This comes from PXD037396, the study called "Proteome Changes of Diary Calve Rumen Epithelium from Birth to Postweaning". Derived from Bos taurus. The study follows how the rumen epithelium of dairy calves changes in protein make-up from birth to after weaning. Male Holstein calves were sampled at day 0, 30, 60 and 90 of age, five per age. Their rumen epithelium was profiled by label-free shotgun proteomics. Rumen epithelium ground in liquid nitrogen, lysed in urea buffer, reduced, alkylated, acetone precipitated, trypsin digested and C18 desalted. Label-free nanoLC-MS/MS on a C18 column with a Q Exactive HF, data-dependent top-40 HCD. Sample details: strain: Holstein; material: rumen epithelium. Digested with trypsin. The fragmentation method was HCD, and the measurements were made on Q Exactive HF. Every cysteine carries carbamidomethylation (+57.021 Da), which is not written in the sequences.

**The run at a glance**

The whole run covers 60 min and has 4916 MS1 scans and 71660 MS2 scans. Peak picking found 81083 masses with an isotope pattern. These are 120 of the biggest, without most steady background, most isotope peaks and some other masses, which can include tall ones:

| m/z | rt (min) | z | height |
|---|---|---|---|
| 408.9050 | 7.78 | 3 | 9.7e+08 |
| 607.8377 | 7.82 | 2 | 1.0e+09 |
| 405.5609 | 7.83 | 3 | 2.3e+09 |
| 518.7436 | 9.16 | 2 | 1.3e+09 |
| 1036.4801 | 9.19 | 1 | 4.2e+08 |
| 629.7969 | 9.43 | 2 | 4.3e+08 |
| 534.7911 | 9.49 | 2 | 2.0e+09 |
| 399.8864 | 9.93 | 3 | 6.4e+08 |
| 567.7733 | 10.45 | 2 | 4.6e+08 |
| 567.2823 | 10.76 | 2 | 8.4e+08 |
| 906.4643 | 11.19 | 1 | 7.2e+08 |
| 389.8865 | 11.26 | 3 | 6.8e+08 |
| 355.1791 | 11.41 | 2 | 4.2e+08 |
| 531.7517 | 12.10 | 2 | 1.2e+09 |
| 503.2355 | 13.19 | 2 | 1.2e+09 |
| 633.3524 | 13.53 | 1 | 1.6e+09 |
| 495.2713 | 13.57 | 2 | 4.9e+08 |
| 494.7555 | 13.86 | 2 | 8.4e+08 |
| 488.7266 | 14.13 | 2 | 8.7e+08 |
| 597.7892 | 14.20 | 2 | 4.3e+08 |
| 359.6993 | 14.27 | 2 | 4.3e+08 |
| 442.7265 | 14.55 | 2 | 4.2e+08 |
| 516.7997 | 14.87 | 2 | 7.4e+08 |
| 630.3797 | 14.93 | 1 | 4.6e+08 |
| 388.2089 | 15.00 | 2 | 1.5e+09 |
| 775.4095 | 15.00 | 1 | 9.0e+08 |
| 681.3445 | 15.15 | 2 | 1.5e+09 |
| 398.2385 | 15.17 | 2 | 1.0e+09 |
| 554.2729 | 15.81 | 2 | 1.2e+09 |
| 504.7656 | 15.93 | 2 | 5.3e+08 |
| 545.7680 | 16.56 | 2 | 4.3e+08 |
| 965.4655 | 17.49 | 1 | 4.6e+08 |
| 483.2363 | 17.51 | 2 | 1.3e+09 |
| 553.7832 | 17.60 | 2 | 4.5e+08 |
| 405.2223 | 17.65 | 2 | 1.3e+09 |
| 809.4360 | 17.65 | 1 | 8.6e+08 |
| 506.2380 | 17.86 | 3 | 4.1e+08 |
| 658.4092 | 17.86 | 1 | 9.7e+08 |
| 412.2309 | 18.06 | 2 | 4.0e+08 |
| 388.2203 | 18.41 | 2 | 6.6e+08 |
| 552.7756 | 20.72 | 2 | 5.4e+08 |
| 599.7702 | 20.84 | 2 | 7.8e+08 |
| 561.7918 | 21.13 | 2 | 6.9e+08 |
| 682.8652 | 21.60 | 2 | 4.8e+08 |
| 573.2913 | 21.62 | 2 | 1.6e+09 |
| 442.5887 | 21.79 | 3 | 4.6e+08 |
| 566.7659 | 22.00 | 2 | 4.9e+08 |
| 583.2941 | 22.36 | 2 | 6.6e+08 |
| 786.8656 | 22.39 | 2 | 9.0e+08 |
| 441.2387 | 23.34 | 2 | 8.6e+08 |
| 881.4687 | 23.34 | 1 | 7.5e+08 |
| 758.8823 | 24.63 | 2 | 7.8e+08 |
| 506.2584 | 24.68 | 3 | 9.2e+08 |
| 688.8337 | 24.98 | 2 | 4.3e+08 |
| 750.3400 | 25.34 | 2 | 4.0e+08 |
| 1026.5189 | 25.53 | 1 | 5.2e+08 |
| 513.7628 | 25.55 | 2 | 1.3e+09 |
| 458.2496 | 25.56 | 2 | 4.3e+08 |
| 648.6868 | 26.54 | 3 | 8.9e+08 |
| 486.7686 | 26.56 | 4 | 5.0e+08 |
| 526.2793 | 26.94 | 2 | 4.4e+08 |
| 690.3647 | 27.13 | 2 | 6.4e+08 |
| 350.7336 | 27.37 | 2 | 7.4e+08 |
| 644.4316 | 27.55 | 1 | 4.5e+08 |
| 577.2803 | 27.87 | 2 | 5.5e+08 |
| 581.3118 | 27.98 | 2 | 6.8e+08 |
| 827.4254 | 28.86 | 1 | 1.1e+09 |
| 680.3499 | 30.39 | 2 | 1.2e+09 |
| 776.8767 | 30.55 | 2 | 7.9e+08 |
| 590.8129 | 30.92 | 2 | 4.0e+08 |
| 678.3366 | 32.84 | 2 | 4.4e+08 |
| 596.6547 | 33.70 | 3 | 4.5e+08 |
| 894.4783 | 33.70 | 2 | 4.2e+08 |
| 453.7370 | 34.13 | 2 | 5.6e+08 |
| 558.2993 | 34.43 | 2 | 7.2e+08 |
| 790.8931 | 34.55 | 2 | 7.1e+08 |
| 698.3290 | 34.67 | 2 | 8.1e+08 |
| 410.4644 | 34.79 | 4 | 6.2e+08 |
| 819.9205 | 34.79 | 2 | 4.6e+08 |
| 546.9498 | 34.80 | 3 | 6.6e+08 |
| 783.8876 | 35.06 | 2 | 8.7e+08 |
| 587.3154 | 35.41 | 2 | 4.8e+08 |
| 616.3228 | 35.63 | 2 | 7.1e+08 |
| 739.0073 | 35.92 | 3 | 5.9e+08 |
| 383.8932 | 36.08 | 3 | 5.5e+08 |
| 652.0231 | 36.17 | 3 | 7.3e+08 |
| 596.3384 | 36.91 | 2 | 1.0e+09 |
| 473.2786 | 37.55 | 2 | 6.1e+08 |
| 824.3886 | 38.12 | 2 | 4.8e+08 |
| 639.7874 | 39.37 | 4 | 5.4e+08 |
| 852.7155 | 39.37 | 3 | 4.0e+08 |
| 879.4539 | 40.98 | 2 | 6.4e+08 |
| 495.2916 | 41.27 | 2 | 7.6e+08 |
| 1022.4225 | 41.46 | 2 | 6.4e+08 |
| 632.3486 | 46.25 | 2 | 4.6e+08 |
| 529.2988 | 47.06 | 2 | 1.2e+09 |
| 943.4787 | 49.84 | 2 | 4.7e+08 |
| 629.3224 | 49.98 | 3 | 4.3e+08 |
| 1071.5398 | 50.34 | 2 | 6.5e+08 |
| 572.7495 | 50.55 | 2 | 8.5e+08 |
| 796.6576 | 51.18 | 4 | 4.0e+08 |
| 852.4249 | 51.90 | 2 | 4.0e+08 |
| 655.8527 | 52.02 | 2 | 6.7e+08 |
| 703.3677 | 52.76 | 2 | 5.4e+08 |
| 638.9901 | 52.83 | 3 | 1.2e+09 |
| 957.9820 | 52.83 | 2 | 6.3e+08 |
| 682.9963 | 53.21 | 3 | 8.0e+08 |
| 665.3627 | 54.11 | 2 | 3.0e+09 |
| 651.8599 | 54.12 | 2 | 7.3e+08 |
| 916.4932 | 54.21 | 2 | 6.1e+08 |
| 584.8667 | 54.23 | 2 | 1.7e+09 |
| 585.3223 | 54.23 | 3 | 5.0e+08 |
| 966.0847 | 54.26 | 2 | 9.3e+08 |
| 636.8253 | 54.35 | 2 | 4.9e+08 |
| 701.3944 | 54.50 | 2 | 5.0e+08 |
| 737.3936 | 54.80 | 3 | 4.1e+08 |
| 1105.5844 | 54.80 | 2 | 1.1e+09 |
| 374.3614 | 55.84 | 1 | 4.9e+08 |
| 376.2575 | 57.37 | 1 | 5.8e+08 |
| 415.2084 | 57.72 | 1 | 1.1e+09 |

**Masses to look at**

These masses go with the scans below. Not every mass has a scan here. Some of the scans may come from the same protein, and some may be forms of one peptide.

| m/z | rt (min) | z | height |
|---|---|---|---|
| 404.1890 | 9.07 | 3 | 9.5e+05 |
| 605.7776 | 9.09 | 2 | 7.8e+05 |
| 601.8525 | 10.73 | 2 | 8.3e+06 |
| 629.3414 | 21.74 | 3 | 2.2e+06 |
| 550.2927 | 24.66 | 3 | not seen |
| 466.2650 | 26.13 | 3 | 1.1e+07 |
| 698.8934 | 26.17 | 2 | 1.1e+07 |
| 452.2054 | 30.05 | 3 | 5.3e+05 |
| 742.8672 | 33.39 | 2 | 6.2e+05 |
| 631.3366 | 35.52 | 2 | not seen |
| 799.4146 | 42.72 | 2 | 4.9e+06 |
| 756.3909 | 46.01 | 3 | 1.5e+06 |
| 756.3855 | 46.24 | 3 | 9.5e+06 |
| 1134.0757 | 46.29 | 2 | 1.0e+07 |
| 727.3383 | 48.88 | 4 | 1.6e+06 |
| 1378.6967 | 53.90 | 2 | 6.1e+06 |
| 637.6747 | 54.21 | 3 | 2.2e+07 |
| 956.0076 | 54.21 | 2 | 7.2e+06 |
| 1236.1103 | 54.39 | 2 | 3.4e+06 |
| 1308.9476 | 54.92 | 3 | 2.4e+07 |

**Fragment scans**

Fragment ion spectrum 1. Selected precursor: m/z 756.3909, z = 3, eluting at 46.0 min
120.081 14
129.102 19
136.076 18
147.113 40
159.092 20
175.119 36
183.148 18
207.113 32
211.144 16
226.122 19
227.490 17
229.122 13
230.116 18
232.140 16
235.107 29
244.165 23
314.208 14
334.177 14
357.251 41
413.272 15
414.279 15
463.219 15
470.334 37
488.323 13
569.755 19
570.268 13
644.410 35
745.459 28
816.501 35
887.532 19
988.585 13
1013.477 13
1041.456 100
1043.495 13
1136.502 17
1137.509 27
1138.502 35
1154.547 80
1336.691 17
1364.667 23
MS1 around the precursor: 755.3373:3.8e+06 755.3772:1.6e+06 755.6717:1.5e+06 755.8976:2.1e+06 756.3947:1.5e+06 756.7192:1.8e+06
Match: SFVEVTEEGTEATAATGVVITR (prob. 0.90)
Protein: LOC511106 protein (LOC511106, A8E4Q3)
Assignments:
175.12 y1
488.32 y4
644.41 y6
745.46 y7
816.50 y8
887.53 y9
988.59 y10
235.11 b2
334.18 b3
463.22 b4
207.11 a2
230.12 int(ATG)
314.21 int(VIT)
120.08 F immonium

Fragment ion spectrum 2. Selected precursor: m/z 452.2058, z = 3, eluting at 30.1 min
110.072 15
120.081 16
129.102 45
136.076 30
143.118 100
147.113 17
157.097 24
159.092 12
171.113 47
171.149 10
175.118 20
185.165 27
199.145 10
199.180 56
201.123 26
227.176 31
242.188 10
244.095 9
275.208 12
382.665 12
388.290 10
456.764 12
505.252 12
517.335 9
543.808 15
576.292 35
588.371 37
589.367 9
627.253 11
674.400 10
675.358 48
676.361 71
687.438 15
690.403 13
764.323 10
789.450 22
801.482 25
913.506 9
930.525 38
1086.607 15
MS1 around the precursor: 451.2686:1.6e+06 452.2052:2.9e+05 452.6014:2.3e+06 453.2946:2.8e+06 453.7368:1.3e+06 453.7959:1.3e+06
Match: YGLAWHEYCR (prob. 0.70)
Protein: Delta(14)-sterol reductase TM7SF2 (TM7SF2, Q8WMV1), if the peptide is right
Assignments:
175.12 y1
627.25 y4
764.32 y5
382.67 y5 2+
110.07 H immonium
136.08 Y immonium
159.09 W immonium
Apparently also in the isolation window: GIVGVENVAELKK (3+), giving y1 147.11, b2 171.11, y2 275.21, y3 388.29, y4 517.34, y5 588.37, y6 687.44, y7 801.48, y8 930.53

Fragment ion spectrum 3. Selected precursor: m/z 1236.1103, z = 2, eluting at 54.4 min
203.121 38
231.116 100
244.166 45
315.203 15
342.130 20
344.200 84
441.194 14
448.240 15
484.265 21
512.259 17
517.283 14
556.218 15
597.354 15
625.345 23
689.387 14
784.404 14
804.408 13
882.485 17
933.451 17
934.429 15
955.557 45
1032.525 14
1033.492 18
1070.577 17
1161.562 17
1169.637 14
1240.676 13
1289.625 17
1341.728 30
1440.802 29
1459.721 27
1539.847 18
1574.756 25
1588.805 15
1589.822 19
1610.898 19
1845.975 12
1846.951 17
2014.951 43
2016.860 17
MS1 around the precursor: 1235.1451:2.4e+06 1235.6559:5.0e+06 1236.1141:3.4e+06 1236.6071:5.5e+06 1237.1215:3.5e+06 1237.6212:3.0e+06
Match: MVLLPDEVDGLQEVEDQLTAEK (prob. 0.99)
Protein: LOC511106 protein (LOC511106, A8E4Q3)
Assignments:
448.24 y4
689.39 y6
804.41 y7
933.45 y8
1032.53 y9
1161.56 y10
1289.63 y11
1459.72 y13
1574.76 y14
2014.95 y18
231.12 b2
344.20 b3
203.12 a2
342.13 int(PDE)

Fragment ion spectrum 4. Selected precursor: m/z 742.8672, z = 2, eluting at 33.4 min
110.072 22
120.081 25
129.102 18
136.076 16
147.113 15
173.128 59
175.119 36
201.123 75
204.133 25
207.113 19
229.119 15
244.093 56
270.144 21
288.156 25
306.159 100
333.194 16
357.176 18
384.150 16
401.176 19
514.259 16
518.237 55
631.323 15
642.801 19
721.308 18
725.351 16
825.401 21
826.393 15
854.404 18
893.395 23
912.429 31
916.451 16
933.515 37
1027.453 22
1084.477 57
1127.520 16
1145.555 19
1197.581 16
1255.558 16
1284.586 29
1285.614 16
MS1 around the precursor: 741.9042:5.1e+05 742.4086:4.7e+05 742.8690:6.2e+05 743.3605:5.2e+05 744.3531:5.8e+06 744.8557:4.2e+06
Match: SLSLGDSGHLPDMR (prob. 0.90)
Protein: Plakophilin-3 (PKP3, Q08DQ0)
Assignments:
175.12 y1
306.16 y2
518.24 y4
631.32 y5
825.40 y7
912.43 y8
1027.45 y9
1084.48 y10
1197.58 y11
1284.59 y12
642.80 y12 2+
201.12 b2
288.16 b3
854.40 b9
270.14 b3-H2O
173.13 a2
110.07 H immonium

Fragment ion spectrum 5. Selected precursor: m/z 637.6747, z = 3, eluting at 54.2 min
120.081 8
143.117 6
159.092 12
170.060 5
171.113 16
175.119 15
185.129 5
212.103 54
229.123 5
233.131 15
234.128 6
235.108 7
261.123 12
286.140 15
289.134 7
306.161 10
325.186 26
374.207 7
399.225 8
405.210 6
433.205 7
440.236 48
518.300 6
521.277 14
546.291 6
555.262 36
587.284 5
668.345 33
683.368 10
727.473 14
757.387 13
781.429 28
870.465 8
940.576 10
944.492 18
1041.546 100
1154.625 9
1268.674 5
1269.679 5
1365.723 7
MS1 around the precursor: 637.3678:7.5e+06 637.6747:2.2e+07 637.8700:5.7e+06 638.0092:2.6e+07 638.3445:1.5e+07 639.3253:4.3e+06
Match: LGLDFPNLPYLIDGAHR (prob. 0.99)
Protein: Glutathione S-transferase (LOC783879, F6QEM8)
Assignments:
175.12 y1
440.24 y4
555.26 y5
668.35 y6
781.43 y7
944.49 y8
1041.55 y9
521.28 y9 2+
1154.63 y10
1268.67 y11
1365.72 y12
683.37 y12 2+
171.11 b2
399.23 b4
546.29 b5
757.39 b7
870.47 b8
143.12 a2
518.30 a5
212.10 int(PN)
261.12 int(PY)
286.14 int(GLD)
325.19 int(PNL)
374.21 int(LPY)
433.21 int(GLDF)
120.08 F immonium
1269.68 y11 13C

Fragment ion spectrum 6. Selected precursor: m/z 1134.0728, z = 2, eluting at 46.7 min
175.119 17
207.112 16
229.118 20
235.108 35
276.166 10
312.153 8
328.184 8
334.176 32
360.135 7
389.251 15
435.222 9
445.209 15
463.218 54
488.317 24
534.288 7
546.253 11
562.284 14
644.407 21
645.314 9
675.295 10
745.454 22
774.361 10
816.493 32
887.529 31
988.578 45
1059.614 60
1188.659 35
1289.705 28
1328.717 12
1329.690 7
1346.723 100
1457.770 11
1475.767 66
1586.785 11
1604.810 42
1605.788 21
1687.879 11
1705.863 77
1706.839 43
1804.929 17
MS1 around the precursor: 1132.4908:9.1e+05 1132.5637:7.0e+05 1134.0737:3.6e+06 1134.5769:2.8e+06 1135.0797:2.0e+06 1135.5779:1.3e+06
The same neutral mass as scan 1, at another charge. The peaks in common include scan 1's b4, y1, y4, y6, y7, y8, y9 and y10.
Match: SFVEVTEEGTEATAATGVVITR (prob. 0.99)
Protein: LOC511106 protein (LOC511106, A8E4Q3)
Assignments:
175.12 y1
276.17 y2
389.25 y3
488.32 y4
644.41 y6
745.45 y7
816.49 y8
887.53 y9
988.58 y10
1059.61 y11
1188.66 y12
1289.71 y13
1346.72 y14
1475.77 y15
1604.81 y16
1705.86 y17
1804.93 y18
235.11 b2
334.18 b3
463.22 b4
562.28 b5
1328.72 y14-H2O
1329.69 y14-NH3
1457.77 y15-H2O
1586.79 y16-H2O
445.21 b4-H2O
774.36 b7-H2O
207.11 a2
435.22 a4
534.29 a5
229.12 int(VE)
328.18 int(VEV)

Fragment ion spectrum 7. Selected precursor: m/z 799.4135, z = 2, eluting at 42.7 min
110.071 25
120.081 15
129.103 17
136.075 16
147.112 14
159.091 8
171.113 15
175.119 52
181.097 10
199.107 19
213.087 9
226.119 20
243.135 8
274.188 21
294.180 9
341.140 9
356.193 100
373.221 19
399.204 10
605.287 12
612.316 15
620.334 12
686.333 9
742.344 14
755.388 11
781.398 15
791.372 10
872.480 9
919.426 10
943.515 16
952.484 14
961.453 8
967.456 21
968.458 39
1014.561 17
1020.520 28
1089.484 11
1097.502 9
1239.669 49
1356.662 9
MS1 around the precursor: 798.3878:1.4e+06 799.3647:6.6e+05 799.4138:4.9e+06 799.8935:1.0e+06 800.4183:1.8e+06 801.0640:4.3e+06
Match: ETQPQAAQLLEDVR (prob. 0.90)
Protein: Cysteine--tRNA ligase, cytoplasmic (CARS1, A0AAF6DLF4)
Assignments:
175.12 y1
274.19 y2
872.48 y7
943.52 y8
1014.56 y9
1239.67 y11
620.33 y11 2+
213.09 b2-H2O
341.14 b3-H2O

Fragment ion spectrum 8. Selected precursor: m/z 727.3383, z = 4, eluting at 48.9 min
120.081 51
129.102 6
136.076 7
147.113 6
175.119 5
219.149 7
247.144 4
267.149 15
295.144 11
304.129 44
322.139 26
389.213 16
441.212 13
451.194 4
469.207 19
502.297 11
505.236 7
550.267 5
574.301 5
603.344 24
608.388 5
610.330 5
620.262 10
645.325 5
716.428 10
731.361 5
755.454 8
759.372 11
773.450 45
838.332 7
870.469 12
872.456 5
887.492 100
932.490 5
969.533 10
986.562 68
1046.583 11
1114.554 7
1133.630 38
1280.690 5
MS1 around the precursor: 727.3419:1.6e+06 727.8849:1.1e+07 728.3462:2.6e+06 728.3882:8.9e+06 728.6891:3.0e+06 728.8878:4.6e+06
Match: RPIIQFVESVDDKGSSYFSMDSGEGR (prob. 0.60)
Protein: Tripartite motif-containing protein 29 (TRIM29, A0A3Q1MGC2), if the peptide is right
Assignments:
175.12 y1
505.24 y5
620.26 y6
838.33 y8
608.39 b5
755.45 b6
120.08 F immonium
136.08 Y immonium

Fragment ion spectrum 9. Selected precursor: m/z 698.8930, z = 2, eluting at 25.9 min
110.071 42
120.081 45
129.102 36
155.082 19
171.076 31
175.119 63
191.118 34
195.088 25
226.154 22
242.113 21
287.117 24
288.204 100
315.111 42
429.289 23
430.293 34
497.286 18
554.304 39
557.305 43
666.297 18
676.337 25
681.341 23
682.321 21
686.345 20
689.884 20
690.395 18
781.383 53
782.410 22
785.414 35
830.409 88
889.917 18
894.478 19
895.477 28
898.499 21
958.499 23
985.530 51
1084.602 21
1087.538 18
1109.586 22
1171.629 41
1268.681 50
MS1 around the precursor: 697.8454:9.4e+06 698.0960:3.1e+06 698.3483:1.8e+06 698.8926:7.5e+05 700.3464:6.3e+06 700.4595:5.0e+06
Match: KPSVSIVEPGDIR (prob. 0.99)
Protein: Tripartite motif-containing protein 29 (TRIM29, A0A3Q1MGC2)
Assignments:
175.12 y1
288.20 y2
557.31 y5
686.35 y6
785.41 y7
898.50 y8
985.53 y9
1084.60 y10
1171.63 y11
1268.68 y12
226.15 b2
1109.59 b11
689.88 precursor-H2O 2+

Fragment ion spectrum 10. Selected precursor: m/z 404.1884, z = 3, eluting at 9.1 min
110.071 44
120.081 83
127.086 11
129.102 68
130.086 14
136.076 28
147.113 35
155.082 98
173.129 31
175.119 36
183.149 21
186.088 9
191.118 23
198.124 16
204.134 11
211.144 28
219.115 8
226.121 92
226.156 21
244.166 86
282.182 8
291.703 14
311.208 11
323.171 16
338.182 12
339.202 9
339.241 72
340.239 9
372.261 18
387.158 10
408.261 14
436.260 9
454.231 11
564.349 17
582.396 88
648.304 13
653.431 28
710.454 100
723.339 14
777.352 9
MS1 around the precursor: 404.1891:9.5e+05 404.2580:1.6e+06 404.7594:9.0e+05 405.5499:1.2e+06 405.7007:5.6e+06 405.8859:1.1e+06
Match: FANTEGHSYGK (prob. 0.99)
Protein: Cysteine--tRNA ligase, cytoplasmic (CARS1, A0AAF6DLF4)
Assignments:
147.11 y1
204.13 y2
454.23 y4
648.30 y6
777.35 y7
219.12 b2
129.10 y1-H2O
130.09 y1-NH3
191.12 a2
110.07 H immonium
120.08 F immonium
136.08 Y immonium

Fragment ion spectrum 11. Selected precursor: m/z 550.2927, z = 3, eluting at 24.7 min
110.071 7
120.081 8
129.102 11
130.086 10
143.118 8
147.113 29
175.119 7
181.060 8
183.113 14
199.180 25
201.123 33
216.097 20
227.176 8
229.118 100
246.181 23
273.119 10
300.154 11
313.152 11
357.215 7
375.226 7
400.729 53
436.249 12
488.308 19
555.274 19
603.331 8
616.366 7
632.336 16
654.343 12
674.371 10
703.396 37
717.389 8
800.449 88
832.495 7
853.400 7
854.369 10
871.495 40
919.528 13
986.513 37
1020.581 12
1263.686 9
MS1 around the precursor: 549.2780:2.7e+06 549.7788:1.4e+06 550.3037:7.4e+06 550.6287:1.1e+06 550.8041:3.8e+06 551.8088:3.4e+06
Match: SQGLGGETSTFRPIAK (prob. 0.90)
Protein: Plakophilin-3 (PKP3, Q08DQ0)
Assignments:
147.11 y1
832.50 y7
919.53 y8
1020.58 y9
632.34 y12 2+
717.39 y14 2+
216.10 b2
273.12 b3
129.10 y1-H2O
130.09 y1-NH3
201.12 y2-NH3
120.08 F immonium

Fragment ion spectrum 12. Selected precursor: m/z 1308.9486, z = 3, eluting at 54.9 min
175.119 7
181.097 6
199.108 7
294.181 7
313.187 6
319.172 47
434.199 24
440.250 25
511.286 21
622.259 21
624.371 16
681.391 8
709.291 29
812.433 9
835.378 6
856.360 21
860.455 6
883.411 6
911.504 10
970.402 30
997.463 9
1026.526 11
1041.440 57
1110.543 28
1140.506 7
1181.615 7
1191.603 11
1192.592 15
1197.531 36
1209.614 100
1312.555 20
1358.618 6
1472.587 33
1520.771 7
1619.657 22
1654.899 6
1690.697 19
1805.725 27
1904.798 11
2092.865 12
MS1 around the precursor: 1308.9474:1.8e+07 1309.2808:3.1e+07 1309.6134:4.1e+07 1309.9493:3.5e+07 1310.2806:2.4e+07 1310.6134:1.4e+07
Match: FKVEESYNLVPTLQALGMVDAFCDGVANFSGMN[Deamidated]GSR (prob. 0.98)
Protein: LOC511106 protein (LOC511106, A8E4Q3)
Assignments:
175.12 y1
319.17 y3
434.20 y4
622.26 y6
709.29 y7
856.36 y8
970.40 y9
1041.44 y10
1140.51 y11
1197.53 y12
1312.56 y13
1472.59 y14
1619.66 y15
1690.70 y16
1805.73 y17
1904.80 y18
2092.87 y20
1358.62 y26 2+
883.41 b7
997.46 b8
1110.54 b9
1209.61 b10
860.46 b15 2+
1191.60 b10-H2O
1192.59 b10-NH3
1181.62 a10
181.10 int(PT-H2O)
199.11 int(PT)
313.19 int(LQA)
440.25 int(PTLQ)
511.29 int(PTLQA)
624.37 int(PTLQAL)

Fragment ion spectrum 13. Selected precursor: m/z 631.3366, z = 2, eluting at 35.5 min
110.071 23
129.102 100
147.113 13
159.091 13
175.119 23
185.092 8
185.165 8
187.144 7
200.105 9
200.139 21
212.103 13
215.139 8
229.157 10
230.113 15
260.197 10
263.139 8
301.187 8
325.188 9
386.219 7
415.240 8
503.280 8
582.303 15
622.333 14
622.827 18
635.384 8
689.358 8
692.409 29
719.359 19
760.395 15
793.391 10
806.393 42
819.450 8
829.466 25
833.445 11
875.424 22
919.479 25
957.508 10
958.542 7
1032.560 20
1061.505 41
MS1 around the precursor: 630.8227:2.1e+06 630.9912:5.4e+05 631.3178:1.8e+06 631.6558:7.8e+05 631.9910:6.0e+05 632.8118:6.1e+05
Match: QTLLSHYRPF (prob. 0.99)
Protein: Tripartite motif-containing protein 29 (TRIM29, A0A3Q1MGC2)
Assignments:
263.14 y2
582.30 y4
719.36 y5
806.39 y6
919.48 y7
1032.56 y8
230.11 b2
212.10 b2-H2O
325.19 b3-H2O
622.33 precursor-H2O 2+
622.83 precursor-NH3 2+
110.07 H immonium

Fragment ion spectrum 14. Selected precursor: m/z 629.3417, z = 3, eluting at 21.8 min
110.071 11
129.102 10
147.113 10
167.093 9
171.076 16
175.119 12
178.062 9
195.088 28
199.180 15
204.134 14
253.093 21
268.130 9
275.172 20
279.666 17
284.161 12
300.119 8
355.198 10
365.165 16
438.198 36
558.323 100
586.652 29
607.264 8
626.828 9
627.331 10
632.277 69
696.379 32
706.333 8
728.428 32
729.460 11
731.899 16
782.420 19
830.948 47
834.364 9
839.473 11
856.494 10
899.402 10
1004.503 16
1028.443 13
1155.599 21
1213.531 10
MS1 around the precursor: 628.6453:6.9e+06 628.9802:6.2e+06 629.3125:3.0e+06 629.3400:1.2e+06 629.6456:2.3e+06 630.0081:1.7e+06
Match: GAPPTAPVPARPVSFHER (prob. 0.90)
Protein: Plakophilin-3 (PKP3, Q08DQ0)
Assignments:
175.12 y1
696.38 y12 2+
731.90 y13 2+
782.42 y14 2+
830.95 y15 2+
586.65 y16 3+
110.07 H immonium

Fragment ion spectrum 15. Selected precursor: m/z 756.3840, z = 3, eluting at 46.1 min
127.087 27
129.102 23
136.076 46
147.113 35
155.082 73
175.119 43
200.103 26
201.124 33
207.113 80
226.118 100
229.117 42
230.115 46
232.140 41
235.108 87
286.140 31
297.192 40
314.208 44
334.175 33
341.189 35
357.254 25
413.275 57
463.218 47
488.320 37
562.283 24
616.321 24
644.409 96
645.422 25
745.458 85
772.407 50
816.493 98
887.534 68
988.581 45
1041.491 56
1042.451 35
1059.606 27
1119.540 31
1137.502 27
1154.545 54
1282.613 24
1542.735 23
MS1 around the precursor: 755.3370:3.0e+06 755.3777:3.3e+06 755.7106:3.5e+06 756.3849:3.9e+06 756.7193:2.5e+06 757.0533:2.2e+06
The same neutral mass as scan 6, at another charge. Recurring here: scan 6's y1, y4, y6, y7, y8, y9, y10 and y11.
Match: SFVEVTEEGTEATAATGVVITR (prob. 0.99)
Protein: LOC511106 protein (LOC511106, A8E4Q3)
Assignments:
175.12 y1
488.32 y4
644.41 y6
745.46 y7
816.49 y8
887.53 y9
988.58 y10
1059.61 y11
235.11 b2
334.18 b3
463.22 b4
562.28 b5
207.11 a2
201.12 int(VT)
229.12 int(VE)
230.12 int(ATG)
314.21 int(VIT)
413.28 int(VVIT)

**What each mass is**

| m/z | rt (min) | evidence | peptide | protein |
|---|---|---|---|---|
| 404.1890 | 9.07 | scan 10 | FANTEGHSYGK | CARS1 |
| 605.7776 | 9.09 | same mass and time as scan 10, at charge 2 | FANTEGHSYGK | CARS1 |
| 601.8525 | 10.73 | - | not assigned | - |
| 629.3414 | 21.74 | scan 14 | GAPPTAPVPARPVSFHER | PKP3 |
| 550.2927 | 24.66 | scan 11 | SQGLGGETSTFRPIAK | PKP3 |
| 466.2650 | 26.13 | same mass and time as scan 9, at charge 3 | KPSVSIVEPGDIR | TRIM29 |
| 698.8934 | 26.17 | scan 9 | KPSVSIVEPGDIR | TRIM29 |
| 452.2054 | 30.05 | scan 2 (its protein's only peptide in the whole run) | YGLAWHEYCR (uncertain) | TM7SF2, if the peptide is right (rests on one peptide) |
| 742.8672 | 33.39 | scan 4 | SLSLGDSGHLPDMR | PKP3 |
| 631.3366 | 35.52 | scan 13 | QTLLSHYRPF | TRIM29 |
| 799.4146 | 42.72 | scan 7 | ETQPQAAQLLEDVR | CARS1 |
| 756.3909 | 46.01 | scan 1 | SFVEVTEEGTEATAATGVVITR | LOC511106 protein (A8E4Q3) |
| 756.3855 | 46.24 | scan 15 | SFVEVTEEGTEATAATGVVITR | LOC511106 protein (A8E4Q3) |
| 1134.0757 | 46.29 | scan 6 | SFVEVTEEGTEATAATGVVITR | LOC511106 protein (A8E4Q3) |
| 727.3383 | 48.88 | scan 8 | RPIIQFVESVDDKGSSYFSMDSGEGR (uncertain) | TRIM29, if the peptide is right |
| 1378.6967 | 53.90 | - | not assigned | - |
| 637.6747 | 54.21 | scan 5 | LGLDFPNLPYLIDGAHR | Glutathione S-transferase (F6QEM8) |
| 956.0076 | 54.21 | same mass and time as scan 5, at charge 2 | LGLDFPNLPYLIDGAHR | Glutathione S-transferase (F6QEM8) |
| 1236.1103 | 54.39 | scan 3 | MVLLPDEVDGLQEVEDQLTAEK | LOC511106 protein (A8E4Q3) |
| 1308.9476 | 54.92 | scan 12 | FKVEESYNLVPTLQALGMVDAFCDGVANFSGMN[Deamidated]GSR | LOC511106 protein (A8E4Q3) |

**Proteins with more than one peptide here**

- Scans 1, 3, 6, 12 and 15: 3 peptides of LOC511106 protein (LOC511106, A8E4Q3). These scans cover residues 243-264, 286-321 and 332-353 of its 389 residues.
- Scans 4, 11 and 14: 3 peptides of Plakophilin-3 (PKP3, Q08DQ0). These scans cover residues 95-110, 149-166 and 282-295 of its 793 residues.
- Scans 7 and 10: 2 peptides of Cysteine--tRNA ligase, cytoplasmic (CARS1, A0AAF6DLF4). These scans cover residues 201-214 and 370-380 of its 843 residues.
- Scans 9 and 13: 2 peptides of Tripartite motif-containing protein 29 (TRIM29, A0A3Q1MGC2). These scans cover residues 137-149 and 594-603 of its 617 residues. Scan 8 may belong here too.